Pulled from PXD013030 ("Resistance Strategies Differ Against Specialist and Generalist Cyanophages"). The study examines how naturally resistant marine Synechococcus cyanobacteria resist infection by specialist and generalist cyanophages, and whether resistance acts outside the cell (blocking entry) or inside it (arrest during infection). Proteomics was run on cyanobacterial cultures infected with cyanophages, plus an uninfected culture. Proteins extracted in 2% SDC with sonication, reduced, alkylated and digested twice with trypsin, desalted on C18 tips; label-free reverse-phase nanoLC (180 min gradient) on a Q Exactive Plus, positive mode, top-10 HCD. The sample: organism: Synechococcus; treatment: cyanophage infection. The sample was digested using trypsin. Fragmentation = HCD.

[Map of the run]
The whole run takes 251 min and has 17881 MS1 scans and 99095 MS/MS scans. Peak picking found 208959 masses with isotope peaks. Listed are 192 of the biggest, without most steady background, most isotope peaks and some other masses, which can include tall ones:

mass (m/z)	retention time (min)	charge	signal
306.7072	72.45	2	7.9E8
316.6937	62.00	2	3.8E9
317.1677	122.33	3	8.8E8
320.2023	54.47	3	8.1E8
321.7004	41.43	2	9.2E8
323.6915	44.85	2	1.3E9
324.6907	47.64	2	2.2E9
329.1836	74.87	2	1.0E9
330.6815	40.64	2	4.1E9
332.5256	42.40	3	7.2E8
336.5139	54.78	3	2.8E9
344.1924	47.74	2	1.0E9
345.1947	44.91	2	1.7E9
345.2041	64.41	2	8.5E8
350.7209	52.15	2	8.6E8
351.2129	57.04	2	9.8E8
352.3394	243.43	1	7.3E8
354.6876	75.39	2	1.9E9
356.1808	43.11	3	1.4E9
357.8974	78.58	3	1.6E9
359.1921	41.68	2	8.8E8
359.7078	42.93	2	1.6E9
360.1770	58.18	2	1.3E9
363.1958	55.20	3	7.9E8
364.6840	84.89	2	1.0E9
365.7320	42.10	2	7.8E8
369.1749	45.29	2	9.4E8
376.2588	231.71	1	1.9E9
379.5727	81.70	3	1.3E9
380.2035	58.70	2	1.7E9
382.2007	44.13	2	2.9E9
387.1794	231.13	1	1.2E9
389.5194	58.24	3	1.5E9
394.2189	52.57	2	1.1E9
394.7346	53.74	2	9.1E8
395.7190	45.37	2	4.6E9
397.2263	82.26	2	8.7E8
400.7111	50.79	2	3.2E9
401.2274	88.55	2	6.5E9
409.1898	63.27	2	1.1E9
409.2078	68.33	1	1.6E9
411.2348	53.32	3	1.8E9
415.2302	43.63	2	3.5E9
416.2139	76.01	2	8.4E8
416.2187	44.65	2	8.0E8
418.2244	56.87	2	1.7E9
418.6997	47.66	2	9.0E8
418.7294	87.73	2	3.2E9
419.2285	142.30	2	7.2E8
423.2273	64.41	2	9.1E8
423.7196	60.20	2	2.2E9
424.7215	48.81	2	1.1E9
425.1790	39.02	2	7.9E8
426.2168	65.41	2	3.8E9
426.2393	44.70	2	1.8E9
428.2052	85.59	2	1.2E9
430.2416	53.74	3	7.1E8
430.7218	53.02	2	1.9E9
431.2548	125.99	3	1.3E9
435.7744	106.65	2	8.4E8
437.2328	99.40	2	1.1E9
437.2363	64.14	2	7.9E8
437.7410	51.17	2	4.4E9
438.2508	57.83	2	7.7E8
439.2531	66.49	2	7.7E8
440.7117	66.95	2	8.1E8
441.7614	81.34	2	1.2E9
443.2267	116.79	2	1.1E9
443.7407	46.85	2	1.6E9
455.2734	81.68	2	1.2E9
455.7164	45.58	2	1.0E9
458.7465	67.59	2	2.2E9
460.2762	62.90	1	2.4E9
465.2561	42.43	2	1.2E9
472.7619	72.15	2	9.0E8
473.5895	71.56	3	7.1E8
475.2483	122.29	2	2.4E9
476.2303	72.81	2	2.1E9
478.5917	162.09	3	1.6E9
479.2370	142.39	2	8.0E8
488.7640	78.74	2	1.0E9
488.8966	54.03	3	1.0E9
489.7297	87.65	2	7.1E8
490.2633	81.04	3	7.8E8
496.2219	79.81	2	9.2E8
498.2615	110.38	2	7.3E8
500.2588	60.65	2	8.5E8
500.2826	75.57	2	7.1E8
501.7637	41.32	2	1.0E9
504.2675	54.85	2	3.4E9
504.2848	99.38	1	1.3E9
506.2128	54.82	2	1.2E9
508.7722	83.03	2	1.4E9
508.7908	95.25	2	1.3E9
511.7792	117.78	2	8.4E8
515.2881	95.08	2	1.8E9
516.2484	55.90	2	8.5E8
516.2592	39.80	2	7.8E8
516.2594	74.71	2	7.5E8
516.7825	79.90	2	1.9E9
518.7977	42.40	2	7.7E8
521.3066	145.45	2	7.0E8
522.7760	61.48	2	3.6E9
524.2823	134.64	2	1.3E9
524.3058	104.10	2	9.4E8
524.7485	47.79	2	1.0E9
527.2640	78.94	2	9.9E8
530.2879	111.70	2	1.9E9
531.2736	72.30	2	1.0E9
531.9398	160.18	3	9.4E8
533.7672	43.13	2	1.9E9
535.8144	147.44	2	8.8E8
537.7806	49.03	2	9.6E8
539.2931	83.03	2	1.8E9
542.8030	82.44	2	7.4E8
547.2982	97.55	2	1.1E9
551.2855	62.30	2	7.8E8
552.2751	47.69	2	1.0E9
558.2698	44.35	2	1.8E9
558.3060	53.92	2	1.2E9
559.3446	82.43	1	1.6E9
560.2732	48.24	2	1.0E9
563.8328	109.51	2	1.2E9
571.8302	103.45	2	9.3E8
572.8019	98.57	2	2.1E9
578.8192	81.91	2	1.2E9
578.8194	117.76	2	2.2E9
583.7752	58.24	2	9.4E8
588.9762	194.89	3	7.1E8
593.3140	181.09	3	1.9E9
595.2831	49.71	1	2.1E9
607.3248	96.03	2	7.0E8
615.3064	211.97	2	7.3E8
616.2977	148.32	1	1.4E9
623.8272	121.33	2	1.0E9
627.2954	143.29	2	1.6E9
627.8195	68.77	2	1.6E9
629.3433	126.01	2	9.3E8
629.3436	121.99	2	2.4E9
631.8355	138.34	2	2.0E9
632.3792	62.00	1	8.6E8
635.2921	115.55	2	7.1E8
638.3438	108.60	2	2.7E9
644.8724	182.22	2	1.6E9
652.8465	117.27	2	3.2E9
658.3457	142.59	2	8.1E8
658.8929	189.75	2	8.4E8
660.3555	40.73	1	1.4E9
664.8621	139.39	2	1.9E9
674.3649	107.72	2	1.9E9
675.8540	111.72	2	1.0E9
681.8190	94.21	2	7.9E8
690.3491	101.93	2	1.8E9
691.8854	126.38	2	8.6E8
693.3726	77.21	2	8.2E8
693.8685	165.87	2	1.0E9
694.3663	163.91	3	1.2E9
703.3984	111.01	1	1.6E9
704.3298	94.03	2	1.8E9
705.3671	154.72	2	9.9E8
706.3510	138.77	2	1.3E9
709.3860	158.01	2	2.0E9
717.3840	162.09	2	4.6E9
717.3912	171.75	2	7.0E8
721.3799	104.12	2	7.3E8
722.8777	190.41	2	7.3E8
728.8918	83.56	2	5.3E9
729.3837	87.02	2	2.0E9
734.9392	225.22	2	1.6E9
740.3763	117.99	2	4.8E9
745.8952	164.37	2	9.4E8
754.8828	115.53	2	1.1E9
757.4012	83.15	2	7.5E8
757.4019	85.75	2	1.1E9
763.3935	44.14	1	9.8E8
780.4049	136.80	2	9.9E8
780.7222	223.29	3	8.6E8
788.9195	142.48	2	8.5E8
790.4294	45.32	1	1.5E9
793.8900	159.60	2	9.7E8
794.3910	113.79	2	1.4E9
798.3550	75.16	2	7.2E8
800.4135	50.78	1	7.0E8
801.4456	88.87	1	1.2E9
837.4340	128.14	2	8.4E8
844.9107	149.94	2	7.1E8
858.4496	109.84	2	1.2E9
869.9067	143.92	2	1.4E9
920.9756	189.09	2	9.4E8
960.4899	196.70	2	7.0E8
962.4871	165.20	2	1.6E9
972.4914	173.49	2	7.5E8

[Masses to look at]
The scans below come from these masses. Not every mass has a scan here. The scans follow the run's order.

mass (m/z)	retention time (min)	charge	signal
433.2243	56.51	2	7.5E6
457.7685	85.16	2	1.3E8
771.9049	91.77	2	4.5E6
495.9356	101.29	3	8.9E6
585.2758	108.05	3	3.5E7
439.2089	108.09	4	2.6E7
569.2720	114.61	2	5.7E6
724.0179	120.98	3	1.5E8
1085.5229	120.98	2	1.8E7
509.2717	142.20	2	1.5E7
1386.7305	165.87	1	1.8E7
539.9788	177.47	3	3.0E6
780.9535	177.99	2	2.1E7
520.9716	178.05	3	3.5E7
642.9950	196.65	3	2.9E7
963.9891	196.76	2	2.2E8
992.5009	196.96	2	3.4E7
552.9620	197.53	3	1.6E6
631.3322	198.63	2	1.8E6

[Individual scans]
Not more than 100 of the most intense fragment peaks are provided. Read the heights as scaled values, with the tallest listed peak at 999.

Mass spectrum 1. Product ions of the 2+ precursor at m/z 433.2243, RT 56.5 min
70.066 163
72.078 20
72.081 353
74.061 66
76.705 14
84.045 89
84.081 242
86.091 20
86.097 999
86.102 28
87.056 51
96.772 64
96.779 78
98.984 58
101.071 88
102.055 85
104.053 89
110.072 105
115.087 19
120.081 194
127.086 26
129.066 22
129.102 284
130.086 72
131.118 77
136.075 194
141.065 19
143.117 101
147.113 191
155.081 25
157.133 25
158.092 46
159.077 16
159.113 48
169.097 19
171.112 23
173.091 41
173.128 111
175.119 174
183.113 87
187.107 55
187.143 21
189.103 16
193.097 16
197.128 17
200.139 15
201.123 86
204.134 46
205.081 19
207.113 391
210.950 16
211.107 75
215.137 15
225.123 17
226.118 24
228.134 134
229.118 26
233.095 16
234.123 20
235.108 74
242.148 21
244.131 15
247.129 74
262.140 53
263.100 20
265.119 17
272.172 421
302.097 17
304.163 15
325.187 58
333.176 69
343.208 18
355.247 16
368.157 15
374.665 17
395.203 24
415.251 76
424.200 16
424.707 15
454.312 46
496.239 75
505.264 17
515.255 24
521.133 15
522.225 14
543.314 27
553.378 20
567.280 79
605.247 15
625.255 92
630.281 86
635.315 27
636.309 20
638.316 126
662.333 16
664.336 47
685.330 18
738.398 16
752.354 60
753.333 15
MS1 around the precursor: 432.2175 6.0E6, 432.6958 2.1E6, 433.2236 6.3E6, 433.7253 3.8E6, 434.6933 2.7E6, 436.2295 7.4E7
Marked peaks: y1 +K (147.113), y2 +D (262.140), y3 +A (333.176), y4 +Y (496.239), y5 +A (567.280), y6 +A (638.316), y7 +N (752.354), b2 +LN (228.134), y1-H2O (129.102), y1-NH3 (130.086), y2-H2O (244.131), b2-NH3 (211.107), b5-H2O (515.255), a2 (200.139), prec-NH3(2+) (424.707), K-NH3 immonium (84.081), L/I immonium (86.097), N immonium (87.056), Y immonium (136.075)
Sequence: LNAAYADK
Conf.: high

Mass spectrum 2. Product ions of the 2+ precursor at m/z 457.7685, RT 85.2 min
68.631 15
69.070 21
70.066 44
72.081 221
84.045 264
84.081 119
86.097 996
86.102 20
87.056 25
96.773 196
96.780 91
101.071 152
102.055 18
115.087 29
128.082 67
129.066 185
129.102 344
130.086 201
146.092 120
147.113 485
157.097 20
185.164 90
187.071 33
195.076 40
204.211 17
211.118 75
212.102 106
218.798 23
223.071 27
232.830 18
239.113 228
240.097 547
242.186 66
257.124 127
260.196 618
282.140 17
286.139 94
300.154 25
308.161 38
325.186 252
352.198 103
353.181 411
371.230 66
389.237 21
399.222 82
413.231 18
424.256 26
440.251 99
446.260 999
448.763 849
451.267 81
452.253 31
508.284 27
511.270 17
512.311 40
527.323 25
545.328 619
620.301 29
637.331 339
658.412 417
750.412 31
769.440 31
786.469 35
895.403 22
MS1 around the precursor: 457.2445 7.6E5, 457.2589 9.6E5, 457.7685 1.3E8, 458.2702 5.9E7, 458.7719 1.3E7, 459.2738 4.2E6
Marked peaks: y1 +K (147.113), y2 +L (260.196), y3 +E (389.237), y4 +G (446.260), y5 +V (545.328), y6 +I (658.412), y7 +Q (786.469), b2 +QQ (257.124), y1-H2O (129.102), y1-NH3 (130.086), y2-H2O (242.186), y3-H2O (371.230), y5-H2O (527.323), y7-NH3 (769.440), b2-H2O (239.113), b2-NH3 (240.097), b3-H2O (352.198), b3-NH3 (353.181), b4-H2O (451.267), b4-NH3 (452.253), b5-H2O (508.284), b6-H2O (637.331), b7-H2O (750.412), a1 (101.071), prec-H2O(2+) (448.763), VG internal (157.097), GE internal (187.071), VGE internal (286.139), GEL internal (300.154), IVGE internal (399.222), V immonium (72.081), E-H2O immonium (84.045), K-NH3 immonium (84.081), L/I immonium (86.097), E immonium (102.055)
Sequence: QQIVGELK
Conf.: high

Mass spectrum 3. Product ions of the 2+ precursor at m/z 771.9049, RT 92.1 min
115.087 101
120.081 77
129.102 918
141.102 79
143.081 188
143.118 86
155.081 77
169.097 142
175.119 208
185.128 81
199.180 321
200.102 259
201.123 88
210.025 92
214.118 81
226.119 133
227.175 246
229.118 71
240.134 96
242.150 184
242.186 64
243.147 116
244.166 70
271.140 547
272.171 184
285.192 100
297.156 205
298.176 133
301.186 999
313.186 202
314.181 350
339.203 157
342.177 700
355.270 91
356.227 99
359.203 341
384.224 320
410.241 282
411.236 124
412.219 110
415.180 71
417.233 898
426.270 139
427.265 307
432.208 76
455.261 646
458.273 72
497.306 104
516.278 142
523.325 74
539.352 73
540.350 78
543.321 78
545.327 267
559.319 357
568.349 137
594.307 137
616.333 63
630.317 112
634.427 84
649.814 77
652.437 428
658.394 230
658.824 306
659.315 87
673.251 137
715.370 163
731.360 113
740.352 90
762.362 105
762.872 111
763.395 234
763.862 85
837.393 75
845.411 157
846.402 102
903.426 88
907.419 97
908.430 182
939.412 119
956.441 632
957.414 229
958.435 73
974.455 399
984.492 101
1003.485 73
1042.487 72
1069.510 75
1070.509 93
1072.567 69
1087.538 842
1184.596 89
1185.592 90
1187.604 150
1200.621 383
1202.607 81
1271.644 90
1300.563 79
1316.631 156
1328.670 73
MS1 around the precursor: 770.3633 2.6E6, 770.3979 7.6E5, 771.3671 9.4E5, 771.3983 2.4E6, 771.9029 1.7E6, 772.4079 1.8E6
Marked peaks: y1 +R (175.119), y2 +P (272.171), y3 +S (359.203), y4 +V (458.273), y5 +T (559.319), y6 +V (658.394), y9 +DNK[+57.0215] (1072.567), y10 +D (1187.604), y10(2+) (594.307), y11 +E (1316.631), y11(2+) (658.824), y12(2+) +L (715.370), b2 +LL (227.175), b8 (984.492), b10 +TV (1184.596), b11 +S (1271.644), y3-NH3 (342.177), y11-H2O(2+) (649.814), a2 (199.180), prec-NH3(2+) (763.395), b10 M+1 (1185.592)
Sequence: LLEDDNK[+57.0215]VTVSPR
Conf.: very low
Alternatives: LLEDD[+57.0215]NKVTVSPR, very low
Localization is not certain.

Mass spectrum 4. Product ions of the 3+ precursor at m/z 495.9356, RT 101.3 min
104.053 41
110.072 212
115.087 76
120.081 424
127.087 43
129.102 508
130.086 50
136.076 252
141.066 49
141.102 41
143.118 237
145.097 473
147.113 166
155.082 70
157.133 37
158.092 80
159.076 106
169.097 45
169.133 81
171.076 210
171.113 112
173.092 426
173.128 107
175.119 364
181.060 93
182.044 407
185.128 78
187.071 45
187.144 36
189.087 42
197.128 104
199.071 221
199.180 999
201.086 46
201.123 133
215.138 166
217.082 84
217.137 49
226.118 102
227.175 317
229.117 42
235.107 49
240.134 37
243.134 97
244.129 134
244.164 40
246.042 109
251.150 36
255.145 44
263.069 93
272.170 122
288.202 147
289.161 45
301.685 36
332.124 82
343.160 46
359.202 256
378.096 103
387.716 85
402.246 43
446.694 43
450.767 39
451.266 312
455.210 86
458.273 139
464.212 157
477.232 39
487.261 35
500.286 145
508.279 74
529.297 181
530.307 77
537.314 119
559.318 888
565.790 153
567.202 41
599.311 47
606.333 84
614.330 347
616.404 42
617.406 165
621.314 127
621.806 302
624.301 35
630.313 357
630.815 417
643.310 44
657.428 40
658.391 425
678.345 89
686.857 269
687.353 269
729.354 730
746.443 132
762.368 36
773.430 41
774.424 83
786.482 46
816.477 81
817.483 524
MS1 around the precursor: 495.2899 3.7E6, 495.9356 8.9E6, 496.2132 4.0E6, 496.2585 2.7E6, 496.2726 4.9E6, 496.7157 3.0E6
Marked peaks: y1 +R (175.119), y2 +P (272.170), y3 +S (359.202), y4 +V (458.273), y5 +T (559.318), y6 +V (658.391), y7 +K (786.482), y8(2+) +N (450.767), y9(2+) +D (508.279), y10(2+) +D (565.790), y11(2+) +E (630.313), y12(2+) +L (686.857), b2 +LL (227.175), y1-NH3 (158.092), y2-NH3 (255.145), y11-H2O(2+) (621.314), y11-NH3(2+) (621.806), y12-NH3(2+) (678.345), a2 (199.180), y11(2+) M+1 (630.815), y12(2+) M+1 (687.353)
Sequence: LLEDDNKVTVSPR
Conf.: high

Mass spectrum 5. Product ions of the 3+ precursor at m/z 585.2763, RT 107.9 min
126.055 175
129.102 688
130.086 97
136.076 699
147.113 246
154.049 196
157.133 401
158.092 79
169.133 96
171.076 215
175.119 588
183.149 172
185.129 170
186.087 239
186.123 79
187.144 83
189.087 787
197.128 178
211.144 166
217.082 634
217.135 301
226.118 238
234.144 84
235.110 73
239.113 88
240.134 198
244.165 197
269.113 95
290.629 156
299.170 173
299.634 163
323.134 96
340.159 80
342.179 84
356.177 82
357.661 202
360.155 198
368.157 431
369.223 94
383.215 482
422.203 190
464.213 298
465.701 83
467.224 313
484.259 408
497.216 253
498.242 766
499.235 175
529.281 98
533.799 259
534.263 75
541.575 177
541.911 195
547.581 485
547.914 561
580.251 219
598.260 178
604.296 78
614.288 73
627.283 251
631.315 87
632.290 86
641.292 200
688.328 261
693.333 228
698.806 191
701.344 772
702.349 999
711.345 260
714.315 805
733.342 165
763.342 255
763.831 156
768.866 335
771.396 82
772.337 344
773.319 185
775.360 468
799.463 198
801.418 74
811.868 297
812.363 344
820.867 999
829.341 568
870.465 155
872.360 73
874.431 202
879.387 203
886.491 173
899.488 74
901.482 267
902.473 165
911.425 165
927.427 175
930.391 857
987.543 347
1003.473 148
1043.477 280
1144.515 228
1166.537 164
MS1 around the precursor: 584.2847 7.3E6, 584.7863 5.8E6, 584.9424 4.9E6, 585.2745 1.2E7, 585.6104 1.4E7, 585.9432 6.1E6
Marked peaks: y1 +R (175.119), y3 +AH (383.215), y4 +D (498.242), y5 +E (627.283), y6 +S (714.315), y6(2+) (357.661), y7 +D (829.341), y8 +T (930.391), y8(2+) (465.701), y9 +L (1043.477), y10 +T (1144.515), y11(2+) +H (641.292), y12(2+) +D (698.806), y13(2+) +F (772.337), y14(2+) +P (820.867), y14(3+) (547.581), b2 +IP (211.144), b6 (711.345), b6(2+) (356.177), y1-NH3 (158.092), y11-H2O(2+) (632.290), y13-H2O(2+) (763.342), y13-NH3(2+) (763.831), y14-H2O(2+) (811.868), b6-H2O (693.333), a2 (183.149), PFD internal (360.155), DHTL internal (467.224), PFDH internal (497.216), PFDHT internal (598.260), y14(3+) M+1 (547.914), y14-H2O(2+) M+1 (812.363)
Sequence: IPFDHTLTDSEDAHR
Conf.: high

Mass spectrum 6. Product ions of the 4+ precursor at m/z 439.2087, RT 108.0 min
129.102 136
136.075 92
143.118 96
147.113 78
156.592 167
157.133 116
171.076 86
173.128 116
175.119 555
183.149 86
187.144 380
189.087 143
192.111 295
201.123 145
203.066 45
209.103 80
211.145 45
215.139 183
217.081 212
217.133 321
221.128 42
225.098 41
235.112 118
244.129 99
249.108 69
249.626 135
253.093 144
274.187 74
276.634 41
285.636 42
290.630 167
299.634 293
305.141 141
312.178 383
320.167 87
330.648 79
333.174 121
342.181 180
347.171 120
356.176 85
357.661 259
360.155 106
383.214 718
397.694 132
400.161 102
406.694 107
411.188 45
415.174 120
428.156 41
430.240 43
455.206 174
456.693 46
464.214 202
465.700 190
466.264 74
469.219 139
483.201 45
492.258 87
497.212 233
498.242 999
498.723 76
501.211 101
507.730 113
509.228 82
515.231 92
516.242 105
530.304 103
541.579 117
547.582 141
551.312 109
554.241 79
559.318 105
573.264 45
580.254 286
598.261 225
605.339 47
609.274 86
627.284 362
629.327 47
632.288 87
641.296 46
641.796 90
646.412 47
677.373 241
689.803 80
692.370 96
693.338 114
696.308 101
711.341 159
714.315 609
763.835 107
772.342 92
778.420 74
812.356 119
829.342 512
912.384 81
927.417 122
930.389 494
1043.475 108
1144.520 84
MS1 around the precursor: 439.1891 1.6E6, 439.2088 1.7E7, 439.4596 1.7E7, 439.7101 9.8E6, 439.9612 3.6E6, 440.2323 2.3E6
The same neutral mass as scan 5, at another charge and at about the same time. The peaks in common include scan 5's y7, y8, y8(2+), y9, y10, y11(2+), y13(2+) and y14(3+).
Marked peaks: y1 +R (175.119), y2 +H (312.178), y2(2+) (156.592), y3 +A (383.214), y3(2+) (192.111), y4 +D (498.242), y4(2+) (249.626), y5 +E (627.284), y6 +S (714.315), y6(2+) (357.661), y7 +D (829.342), y7(2+) (415.174), y8 +T (930.389), y8(2+) (465.700), y9 +L (1043.475), y10 +T (1144.520), y11(2+) +H (641.296), y13(2+) +FD (772.342), y13(3+) (515.231), y14(3+) +P (547.582), b2 +IP (211.145), b6 (711.341), b6(2+) (356.176), y5-H2O (609.274), y5-H2O(2+) (305.141), y6-H2O (696.308), y8-H2O (912.384), y8-H2O(2+) (456.693), y11-H2O(2+) (632.288), y12-H2O(2+) (689.803), y13-NH3(2+) (763.835), y14-NH3(2+) (812.356), b6-H2O (693.338), b6-H2O(2+) (347.171), a2 (183.149), TL-CO internal (187.144), TD-CO internal (189.087), DS internal (203.066), AH internal (209.103), TL internal (215.139), TD internal (217.081), DH-CO internal (225.098), DH internal (253.093), PFD internal (360.155), FDH internal (400.161), PFDH internal (497.212), FDHT internal (501.211), PFDHT internal (598.261)
Sequence: IPFDHTLTDSEDAHR
Conf.: high

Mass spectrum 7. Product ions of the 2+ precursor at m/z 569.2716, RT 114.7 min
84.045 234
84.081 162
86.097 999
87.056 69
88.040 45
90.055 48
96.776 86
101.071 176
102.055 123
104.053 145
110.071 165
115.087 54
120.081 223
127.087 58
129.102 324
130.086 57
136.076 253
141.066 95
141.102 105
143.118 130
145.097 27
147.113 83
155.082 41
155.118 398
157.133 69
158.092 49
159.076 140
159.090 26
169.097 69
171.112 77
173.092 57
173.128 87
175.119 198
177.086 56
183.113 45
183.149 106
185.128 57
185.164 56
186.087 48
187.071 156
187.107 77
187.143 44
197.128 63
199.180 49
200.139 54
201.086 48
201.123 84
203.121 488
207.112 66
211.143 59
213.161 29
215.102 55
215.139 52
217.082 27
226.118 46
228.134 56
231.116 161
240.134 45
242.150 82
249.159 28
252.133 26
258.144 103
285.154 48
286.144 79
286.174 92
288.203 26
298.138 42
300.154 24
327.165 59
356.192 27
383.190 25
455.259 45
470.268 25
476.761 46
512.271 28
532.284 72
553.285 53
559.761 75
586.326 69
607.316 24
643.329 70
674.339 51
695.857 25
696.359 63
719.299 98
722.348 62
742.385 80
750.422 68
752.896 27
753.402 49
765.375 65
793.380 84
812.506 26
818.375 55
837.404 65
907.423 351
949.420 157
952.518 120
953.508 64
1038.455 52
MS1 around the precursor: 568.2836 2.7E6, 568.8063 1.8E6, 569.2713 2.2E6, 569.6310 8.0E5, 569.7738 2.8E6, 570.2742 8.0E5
Marked peaks: y1 +A (90.055), y5 (607.316), y6 +D (722.348), y7 +A (793.380), y8 +N (907.423), y9 +M (1038.455), b2 +VM (231.116), b8 (949.420), y2-H2O (171.112), y3-H2O (286.144), a2 (203.121), N immonium (87.056), D immonium (88.040), M immonium (104.053), F immonium (120.081)
Sequence: VMNADRFDVA
Conf.: high

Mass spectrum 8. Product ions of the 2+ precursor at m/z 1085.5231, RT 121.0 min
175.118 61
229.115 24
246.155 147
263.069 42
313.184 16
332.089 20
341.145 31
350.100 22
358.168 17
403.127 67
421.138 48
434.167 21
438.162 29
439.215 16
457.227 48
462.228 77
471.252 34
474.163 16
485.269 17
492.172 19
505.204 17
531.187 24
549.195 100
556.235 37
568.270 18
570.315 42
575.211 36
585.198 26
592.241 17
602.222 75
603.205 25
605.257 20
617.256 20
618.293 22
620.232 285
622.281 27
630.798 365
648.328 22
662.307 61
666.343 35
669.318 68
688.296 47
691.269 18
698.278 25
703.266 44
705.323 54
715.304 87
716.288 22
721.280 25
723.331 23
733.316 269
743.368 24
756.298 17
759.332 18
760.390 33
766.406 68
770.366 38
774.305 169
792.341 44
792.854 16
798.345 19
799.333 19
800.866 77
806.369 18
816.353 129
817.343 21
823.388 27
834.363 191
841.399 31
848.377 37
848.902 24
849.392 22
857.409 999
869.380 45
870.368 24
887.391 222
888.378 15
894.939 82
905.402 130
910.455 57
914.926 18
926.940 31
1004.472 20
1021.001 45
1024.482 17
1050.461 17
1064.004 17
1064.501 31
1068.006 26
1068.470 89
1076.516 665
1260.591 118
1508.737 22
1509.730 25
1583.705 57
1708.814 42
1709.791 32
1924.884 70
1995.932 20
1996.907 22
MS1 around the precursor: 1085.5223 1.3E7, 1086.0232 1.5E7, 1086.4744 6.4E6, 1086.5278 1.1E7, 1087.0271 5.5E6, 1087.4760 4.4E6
Marked peaks: y1 +R (175.118), y2 +A (246.155), y4 +SE (462.228), y6 +AE (662.307), y8 +GE (848.377), y9 +R (1004.472), y12 +AAN (1260.591), y12(2+) (630.798), y15(2+) +PQD (800.866), y16(2+) +L (857.409), y17(2+) +D (914.926), y19(2+) +VI (1021.001), b2 +EV (229.115), b4 +ID (457.227), b5 +L (570.315), b8 +PQD (910.455), b14 (1508.737), b16 +AE (1708.814), b18 +SE (1924.884), b19 +A (1995.932), y3-NH3 (358.168), y12-NH3(2+) (622.281), y15-NH3 (1583.705), y16-NH3(2+) (848.902), b4-H2O (439.215), prec-H2O(2+) (1076.516), PQD internal (341.145), b14 M+1 (1509.730)
Sequence: EVIDLPQDAANRGEAESEAR
Conf.: high

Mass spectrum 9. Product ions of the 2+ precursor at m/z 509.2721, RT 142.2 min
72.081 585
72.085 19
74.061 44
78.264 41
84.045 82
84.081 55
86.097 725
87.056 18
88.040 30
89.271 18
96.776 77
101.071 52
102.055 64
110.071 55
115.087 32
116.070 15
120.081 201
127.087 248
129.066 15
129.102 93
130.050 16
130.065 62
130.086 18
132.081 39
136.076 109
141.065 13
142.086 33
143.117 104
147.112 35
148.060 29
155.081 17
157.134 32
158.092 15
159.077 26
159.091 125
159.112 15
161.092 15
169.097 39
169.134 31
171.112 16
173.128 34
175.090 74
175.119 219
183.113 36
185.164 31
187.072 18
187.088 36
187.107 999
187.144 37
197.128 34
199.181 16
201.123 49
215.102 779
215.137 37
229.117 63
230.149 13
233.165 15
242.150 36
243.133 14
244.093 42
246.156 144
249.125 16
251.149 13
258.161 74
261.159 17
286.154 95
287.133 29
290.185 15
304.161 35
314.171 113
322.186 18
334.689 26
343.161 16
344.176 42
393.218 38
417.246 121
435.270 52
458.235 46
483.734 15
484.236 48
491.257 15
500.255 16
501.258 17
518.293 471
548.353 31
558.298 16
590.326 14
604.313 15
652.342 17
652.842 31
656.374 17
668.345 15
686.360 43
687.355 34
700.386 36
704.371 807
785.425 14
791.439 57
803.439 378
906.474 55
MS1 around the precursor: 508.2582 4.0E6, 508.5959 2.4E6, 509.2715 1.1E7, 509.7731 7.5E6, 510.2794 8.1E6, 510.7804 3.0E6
Marked peaks: y1 +R (175.119), y2 +E (304.161), y3 +I (417.246), y4 +T (518.293), y5 +W (704.371), y6 +V (803.439), b2 +DV (215.102), b3 +V (314.171), b4 +W (500.255), y1-NH3 (158.092), y2-H2O (286.154), y2-NH3 (287.133), y5-H2O (686.360), y5-NH3(2+) (344.176), y6-H2O (785.425), y6-H2O(2+) (393.218), a1 (88.040), a2 (187.107), TI-CO internal (187.144), TI-H2O internal (197.128), TI internal (215.137), IE internal (243.133), V immonium (72.081), T immonium (74.061), E-H2O immonium (84.045), L/I immonium (86.097), E immonium (102.055), W immonium (159.091)
Sequence: DVVWTIER
Conf.: high

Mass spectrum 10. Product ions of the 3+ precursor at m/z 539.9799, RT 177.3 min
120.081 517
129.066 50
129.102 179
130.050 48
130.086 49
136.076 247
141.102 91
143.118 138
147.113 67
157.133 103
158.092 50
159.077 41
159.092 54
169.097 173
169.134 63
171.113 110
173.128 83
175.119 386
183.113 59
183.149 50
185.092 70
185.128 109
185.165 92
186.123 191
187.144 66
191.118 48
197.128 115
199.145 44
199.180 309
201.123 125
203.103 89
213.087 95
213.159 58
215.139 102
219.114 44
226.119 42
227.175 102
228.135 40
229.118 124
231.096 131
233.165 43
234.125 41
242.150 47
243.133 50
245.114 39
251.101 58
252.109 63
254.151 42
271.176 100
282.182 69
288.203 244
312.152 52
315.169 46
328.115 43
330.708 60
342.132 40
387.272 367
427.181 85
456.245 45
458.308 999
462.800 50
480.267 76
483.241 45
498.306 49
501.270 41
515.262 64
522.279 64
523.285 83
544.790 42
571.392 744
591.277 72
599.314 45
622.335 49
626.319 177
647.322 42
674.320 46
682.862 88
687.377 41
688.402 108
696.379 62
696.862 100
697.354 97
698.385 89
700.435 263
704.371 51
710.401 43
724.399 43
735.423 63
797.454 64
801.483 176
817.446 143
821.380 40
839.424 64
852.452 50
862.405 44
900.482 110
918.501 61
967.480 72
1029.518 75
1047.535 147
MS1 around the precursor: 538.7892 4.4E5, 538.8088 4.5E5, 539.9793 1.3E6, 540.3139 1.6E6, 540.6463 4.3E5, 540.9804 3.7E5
Marked peaks: y1 +R (175.119), y2 +I (288.203), y3 +V (387.272), y4 +A (458.308), y5 +L (571.392), y6 +E (700.435), y7 +T (801.483), y11(2+) (696.379), b2 +LI (227.175), b5 +K[+57.0215]EF (688.402), b6 +E (817.446), b7 +T (918.501), b8 +E (1047.535), y1-NH3 (158.092), y11-H2O(2+) (687.377), b7-H2O (900.482), b8-H2O (1029.518), b8-H2O(2+) (515.262), a2 (199.180), AV-CO internal (143.118), LA-CO internal (157.133), AV internal (171.113), LA internal (185.128), VI-CO internal (185.165), ET-CO internal (203.103), ET-H2O internal (213.087), VI internal (213.159), EL-CO internal (215.139), ET internal (231.096), EL internal (243.133), K[+57.0215]E internal (315.169), K[+57.0215]EFE internal (591.277), F immonium (120.081)
Sequence: LIK[+57.0215]EFETELAVIR
Conf.: very low
Alternatives: LIKE[+57.0215]FETELAVIR, very low; LIKEFE[+57.0215]TELAVIR, very low; [+57.0215]-LIKEFETELAVIR, very low
Localization is not certain.

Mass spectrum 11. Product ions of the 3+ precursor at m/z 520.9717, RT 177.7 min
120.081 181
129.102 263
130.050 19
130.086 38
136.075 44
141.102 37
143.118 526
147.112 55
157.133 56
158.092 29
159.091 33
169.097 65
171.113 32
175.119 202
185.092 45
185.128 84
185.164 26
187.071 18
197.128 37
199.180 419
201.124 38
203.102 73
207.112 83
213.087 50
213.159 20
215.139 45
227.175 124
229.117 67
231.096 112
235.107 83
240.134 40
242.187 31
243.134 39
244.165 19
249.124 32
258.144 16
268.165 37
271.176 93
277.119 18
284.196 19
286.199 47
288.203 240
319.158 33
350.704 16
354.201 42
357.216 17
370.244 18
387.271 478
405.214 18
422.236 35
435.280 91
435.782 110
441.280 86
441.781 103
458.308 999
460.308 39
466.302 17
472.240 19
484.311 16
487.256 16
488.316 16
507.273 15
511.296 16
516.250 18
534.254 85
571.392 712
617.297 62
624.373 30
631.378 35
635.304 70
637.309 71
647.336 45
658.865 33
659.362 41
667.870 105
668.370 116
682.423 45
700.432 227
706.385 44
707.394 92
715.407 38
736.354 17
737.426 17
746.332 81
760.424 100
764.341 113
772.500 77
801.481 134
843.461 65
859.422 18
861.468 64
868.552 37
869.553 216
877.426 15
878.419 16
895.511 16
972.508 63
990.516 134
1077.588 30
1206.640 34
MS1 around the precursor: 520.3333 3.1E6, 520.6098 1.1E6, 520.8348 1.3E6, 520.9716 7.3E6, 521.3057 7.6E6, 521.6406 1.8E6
Marked peaks: y1 +R (175.119), y2 +I (288.203), y3 +V (387.271), y4 +A (458.308), y5 +L (571.392), y5(2+) (286.199), y6 +E (700.432), y7 +T (801.481), y9 +FE (1077.588), y10 +E (1206.640), y11(2+) +K (667.870), b2 +LI (227.175), b4 +KE (484.311), b5 +F (631.378), b6 +E (760.424), b7 +T (861.468), b8 +E (990.516), y1-NH3 (158.092), y2-NH3 (271.176), y3-NH3 (370.244), y4-NH3 (441.280), y6-H2O (682.423), y11-H2O(2+) (658.865), y11-NH3(2+) (659.362), y12-H2O(2+) (715.407), b4-H2O (466.302), b7-H2O (843.461), b7-H2O(2+) (422.236), b8-H2O (972.508), a2 (199.180), AV-CO internal (143.118), LA-CO internal (157.133), AV internal (171.113), LA internal (185.128), VI-CO internal (185.164), ET-CO internal (203.102), ET-H2O internal (213.087), VI internal (213.159), EL-CO internal (215.139), ET internal (231.096), KE-H2O internal (240.134), IK internal (242.187), EL internal (243.134), EF-CO internal (249.124), KE internal (258.144), EF internal (277.119), LAV internal (284.196), KEF internal (405.214), KEFE internal (534.254), F immonium (120.081), y11(2+) M+1 (668.370)
Sequence: LIKEFETELAVIR
Conf.: high

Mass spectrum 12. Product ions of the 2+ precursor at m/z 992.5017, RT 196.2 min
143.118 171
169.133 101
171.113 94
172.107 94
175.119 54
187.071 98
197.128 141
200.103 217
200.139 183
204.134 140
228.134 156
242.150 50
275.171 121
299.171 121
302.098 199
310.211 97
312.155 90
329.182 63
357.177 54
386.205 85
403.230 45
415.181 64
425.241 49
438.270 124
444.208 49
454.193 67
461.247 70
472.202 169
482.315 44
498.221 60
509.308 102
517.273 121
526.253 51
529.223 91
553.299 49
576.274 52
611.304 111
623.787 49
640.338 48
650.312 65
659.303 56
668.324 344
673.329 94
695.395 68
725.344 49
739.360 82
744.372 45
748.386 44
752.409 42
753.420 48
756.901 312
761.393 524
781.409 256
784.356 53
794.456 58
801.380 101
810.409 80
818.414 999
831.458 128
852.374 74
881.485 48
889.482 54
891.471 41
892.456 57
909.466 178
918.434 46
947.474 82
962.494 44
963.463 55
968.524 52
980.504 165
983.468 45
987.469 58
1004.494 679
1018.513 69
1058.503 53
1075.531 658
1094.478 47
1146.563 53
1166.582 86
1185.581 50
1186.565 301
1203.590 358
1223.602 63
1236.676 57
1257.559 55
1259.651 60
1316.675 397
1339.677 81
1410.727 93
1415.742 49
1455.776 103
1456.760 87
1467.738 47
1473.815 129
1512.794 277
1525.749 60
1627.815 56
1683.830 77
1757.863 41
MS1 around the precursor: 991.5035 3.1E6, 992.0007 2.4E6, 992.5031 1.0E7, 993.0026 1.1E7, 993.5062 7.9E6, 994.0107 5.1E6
Marked peaks: none
Sequence: no peptide assigned

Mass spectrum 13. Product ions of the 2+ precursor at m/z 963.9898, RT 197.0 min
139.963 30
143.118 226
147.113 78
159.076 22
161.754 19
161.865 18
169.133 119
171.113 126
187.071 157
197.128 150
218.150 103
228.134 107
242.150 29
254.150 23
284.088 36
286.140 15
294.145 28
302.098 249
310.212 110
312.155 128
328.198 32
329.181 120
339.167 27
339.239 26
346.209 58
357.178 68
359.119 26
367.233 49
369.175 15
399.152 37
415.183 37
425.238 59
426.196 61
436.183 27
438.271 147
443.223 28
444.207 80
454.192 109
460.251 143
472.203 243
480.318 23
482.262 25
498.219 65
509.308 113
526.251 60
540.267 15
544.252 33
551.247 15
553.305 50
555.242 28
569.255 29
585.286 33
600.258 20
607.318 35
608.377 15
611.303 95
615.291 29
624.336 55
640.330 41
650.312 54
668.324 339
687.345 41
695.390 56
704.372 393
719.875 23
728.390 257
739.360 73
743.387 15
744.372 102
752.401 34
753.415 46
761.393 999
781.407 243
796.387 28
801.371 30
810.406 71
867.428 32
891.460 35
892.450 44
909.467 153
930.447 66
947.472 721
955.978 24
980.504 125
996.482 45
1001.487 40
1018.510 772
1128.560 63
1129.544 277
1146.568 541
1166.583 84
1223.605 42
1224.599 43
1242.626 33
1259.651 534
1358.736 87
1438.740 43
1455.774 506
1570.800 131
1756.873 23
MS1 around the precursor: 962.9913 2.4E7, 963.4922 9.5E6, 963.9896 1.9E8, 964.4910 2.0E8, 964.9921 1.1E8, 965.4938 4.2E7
Marked peaks: y1 +K (147.113), y2 +A (218.150), y3 +Q (346.209), y4 +N (460.251), y5 +F (607.318), y6 +P (704.372), y7 +G (761.393), y8 +W (947.472), y9 +A (1018.510), y10 +Q (1146.568), y11 +L (1259.651), y13 +PV (1455.774), y13(2+) (728.390), y14 +D (1570.800), y16 +GE (1756.873), b2 +GI (171.113), b3 +G (228.134), b4 +E (357.178), b5 +D (472.203), b6 +P (569.255), b7 +V (668.324), b8 +L (781.407), b9 +Q (909.467), b10 +A (980.504), b11 +W (1166.583), b12 +G (1223.605), y3-H2O (328.198), y3-NH3 (329.181), y4-NH3 (443.223), y6-NH3 (687.345), y7-NH3 (744.372), y8-NH3 (930.447), y9-NH3 (1001.487), y10-NH3 (1129.544), y11-NH3 (1242.626), y13-NH3 (1438.740), y13-NH3(2+) (719.875), b4-H2O (339.167), b5-H2O (454.192), b6-H2O (551.247), b7-H2O (650.312), b9-H2O (891.460), a2 (143.118), a5 (444.207), a7 (640.330), a8 (753.415), GE-CO internal (159.076), PV-CO internal (169.133), GE internal (187.071), PV internal (197.128), LQ internal (242.150), GED-H2O internal (284.088), GED internal (302.098), PVL internal (310.212), DPV internal (312.155), GEDP internal (399.152), IGED internal (415.183), DPVL internal (425.238), PVLQ internal (438.271), PVLQA internal (509.308), PVLQAW internal (695.390), b12 M+1 (1224.599)
Sequence: GIGEDPVLQAWGPFNQAK
Conf.: high

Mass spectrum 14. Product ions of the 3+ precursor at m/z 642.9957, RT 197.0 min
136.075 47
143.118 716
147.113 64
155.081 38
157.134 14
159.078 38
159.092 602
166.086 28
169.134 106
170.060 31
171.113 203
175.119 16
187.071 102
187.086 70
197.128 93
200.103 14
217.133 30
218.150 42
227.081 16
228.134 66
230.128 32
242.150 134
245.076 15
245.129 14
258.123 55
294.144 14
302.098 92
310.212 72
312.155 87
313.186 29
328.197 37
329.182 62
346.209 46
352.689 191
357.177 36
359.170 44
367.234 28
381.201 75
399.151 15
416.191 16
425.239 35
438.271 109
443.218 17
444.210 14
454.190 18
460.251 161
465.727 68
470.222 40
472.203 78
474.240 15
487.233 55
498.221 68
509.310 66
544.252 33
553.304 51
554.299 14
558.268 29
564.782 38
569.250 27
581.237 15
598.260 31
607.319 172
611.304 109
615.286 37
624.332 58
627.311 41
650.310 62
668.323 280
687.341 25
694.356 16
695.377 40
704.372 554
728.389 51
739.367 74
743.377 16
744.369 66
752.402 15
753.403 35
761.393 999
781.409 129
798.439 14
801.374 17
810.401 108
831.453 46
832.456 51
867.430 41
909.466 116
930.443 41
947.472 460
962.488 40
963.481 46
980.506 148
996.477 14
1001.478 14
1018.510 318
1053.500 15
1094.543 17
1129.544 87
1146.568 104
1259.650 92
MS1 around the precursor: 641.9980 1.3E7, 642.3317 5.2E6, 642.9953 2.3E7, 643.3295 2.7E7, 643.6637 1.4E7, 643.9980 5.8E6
The same neutral mass as scan 13, in a different charge state and at about the same time. The peaks in common include scan 13's y5, y6, y7, y8, y9, y10, y11 and y13(2+).
Marked peaks: y1 +K (147.113), y2 +A (218.150), y3 +Q (346.209), y4 +N (460.251), y5 +F (607.319), y6 +P (704.372), y6(2+) (352.689), y7 +G (761.393), y7(2+) (381.201), y8 +W (947.472), y8(2+) (474.240), y9 +A (1018.510), y10 +Q (1146.568), y11 +L (1259.650), y13(2+) +PV (728.389), b2 +GI (171.113), b3 +G (228.134), b4 +E (357.177), b5 +D (472.203), b7 +PV (668.323), b8 +L (781.409), b9 +Q (909.466), b10 +A (980.506), y3-H2O (328.197), y3-NH3 (329.182), y6-NH3 (687.341), y7-NH3 (744.369), y8-NH3 (930.443), y8-NH3(2+) (465.727), y9-NH3 (1001.478), y10-NH3 (1129.544), b5-H2O (454.190), b7-H2O (650.310), b10-H2O (962.488), b10-NH3 (963.481), a2 (143.118), a5 (444.210), GP internal (155.081), GE-CO internal (159.078), PV-CO internal (169.134), GE internal (187.071), PV internal (197.128), QA internal (200.103), PF-CO internal (217.133), AW-CO internal (230.128), LQ internal (242.150), ED internal (245.076), PF internal (245.129), AW internal (258.123), GED internal (302.098), PVL internal (310.212), DPV internal (312.155), LQA internal (313.186), PFN internal (359.170), GEDP internal (399.151), GPFN internal (416.191), DPVL internal (425.239), PVLQ internal (438.271), PFNQ internal (487.233), PVLQA internal (509.310), PFNQA internal (558.268), W immonium (159.092)
Sequence: GIGEDPVLQAWGPFNQAK
Conf.: high

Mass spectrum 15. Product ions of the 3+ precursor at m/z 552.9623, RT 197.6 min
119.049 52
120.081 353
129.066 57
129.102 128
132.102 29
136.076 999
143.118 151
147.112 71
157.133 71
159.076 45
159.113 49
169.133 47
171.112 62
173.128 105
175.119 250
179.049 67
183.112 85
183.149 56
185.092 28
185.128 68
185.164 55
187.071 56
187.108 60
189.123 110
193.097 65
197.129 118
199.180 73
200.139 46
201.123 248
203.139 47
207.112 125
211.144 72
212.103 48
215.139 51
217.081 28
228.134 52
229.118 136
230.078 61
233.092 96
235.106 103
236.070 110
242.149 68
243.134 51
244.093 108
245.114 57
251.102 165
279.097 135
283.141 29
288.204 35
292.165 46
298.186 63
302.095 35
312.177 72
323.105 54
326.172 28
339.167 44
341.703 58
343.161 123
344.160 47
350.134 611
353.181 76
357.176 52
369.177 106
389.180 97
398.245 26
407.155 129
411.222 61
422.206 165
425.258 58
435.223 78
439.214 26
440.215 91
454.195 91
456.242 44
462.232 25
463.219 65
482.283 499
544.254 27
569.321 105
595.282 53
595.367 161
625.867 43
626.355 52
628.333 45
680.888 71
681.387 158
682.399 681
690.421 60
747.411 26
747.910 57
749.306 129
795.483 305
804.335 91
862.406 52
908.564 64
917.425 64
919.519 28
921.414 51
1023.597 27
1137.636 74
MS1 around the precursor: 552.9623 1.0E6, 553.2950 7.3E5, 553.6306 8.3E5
Marked peaks: y1 +R (175.119), y2 +H (312.177), y3 +L (425.258), y4 +G (482.283), y5 +L (595.367), y5(2+) (298.186), y6 +S (682.399), y6(2+) (341.703), y7 +L (795.483), y7(2+) (398.245), y8 +L (908.564), y9 +D (1023.597), y10 +N (1137.636), y10(2+) (569.321), y11(2+) +L (625.867), y13(2+) +DQ (747.411), b2 +YD (279.097), b3 +Q (407.155), b6 +LND (749.306), y12-H2O(2+) (680.888), a2 (251.102), LG-CO internal (143.118), LG internal (171.112), LS-CO internal (173.128), LS-H2O internal (183.112), LN-CO internal (200.139), LS internal (201.123), LN internal (228.134), DL internal (229.118), ND internal (230.078), QL internal (242.149), DQ internal (244.093), LND internal (343.161), DQL internal (357.176), LNDL internal (456.242), Y immonium (136.076)
Sequence: YDQLNDLLSLGLHR
Conf.: high

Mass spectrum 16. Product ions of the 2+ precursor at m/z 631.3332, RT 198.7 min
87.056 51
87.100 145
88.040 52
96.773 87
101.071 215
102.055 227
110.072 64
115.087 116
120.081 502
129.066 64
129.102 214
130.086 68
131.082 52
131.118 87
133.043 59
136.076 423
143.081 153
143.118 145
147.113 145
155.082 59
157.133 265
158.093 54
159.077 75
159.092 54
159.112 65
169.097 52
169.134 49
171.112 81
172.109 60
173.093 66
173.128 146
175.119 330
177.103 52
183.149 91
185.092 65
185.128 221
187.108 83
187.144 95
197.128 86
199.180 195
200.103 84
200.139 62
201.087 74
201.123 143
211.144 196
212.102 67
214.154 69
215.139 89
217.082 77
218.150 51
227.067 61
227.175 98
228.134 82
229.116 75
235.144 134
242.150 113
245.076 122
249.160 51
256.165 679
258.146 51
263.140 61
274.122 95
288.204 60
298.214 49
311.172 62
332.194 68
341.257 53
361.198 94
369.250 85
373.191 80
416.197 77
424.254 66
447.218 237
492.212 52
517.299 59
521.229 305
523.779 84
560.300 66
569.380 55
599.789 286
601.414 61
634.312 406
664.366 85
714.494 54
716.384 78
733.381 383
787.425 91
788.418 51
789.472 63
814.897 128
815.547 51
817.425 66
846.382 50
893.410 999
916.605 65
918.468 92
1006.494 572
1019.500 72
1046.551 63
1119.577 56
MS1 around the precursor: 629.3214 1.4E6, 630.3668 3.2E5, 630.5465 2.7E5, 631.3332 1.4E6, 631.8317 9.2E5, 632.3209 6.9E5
Marked peaks: y1 +R (175.119), y2 +W (361.198), y3 +C[+57.0215] (521.229), y4 +L (634.312), y5 +V (733.381), y6 +C[+57.0215] (893.410), y7 +L (1006.494), y8 +I (1119.577), b2 +AA (143.081), b3 +I (256.165), b4 +L (369.250), y1-NH3 (158.093), a2 (115.087), a4 (341.257), AIL internal (298.214), LC[+57.0215]V internal (373.191), C(cam) immonium (133.043), W immonium (159.092)
Sequence: AAILC[+57.0215]VLC[+57.0215]WR
Conf.: high

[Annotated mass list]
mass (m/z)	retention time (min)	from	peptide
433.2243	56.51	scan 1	LNAAYADK
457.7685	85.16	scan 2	QQIVGELK
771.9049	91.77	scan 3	LLEDDNK[+57.0215]VTVSPR (only a guess)
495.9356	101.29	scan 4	LLEDDNKVTVSPR
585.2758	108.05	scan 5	IPFDHTLTDSEDAHR
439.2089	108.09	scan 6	IPFDHTLTDSEDAHR
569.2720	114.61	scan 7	VMNADRFDVA
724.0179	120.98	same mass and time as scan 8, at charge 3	EVIDLPQDAANRGEAESEAR
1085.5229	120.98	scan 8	EVIDLPQDAANRGEAESEAR
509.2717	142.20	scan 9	DVVWTIER
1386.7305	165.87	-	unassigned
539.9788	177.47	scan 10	LIK[+57.0215]EFETELAVIR (only a guess)
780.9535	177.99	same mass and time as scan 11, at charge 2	LIKEFETELAVIR
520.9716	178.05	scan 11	LIKEFETELAVIR
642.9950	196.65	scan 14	GIGEDPVLQAWGPFNQAK
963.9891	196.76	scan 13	GIGEDPVLQAWGPFNQAK
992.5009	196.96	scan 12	unassigned
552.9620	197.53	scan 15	YDQLNDLLSLGLHR
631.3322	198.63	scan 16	AAILC[+57.0215]VLC[+57.0215]WR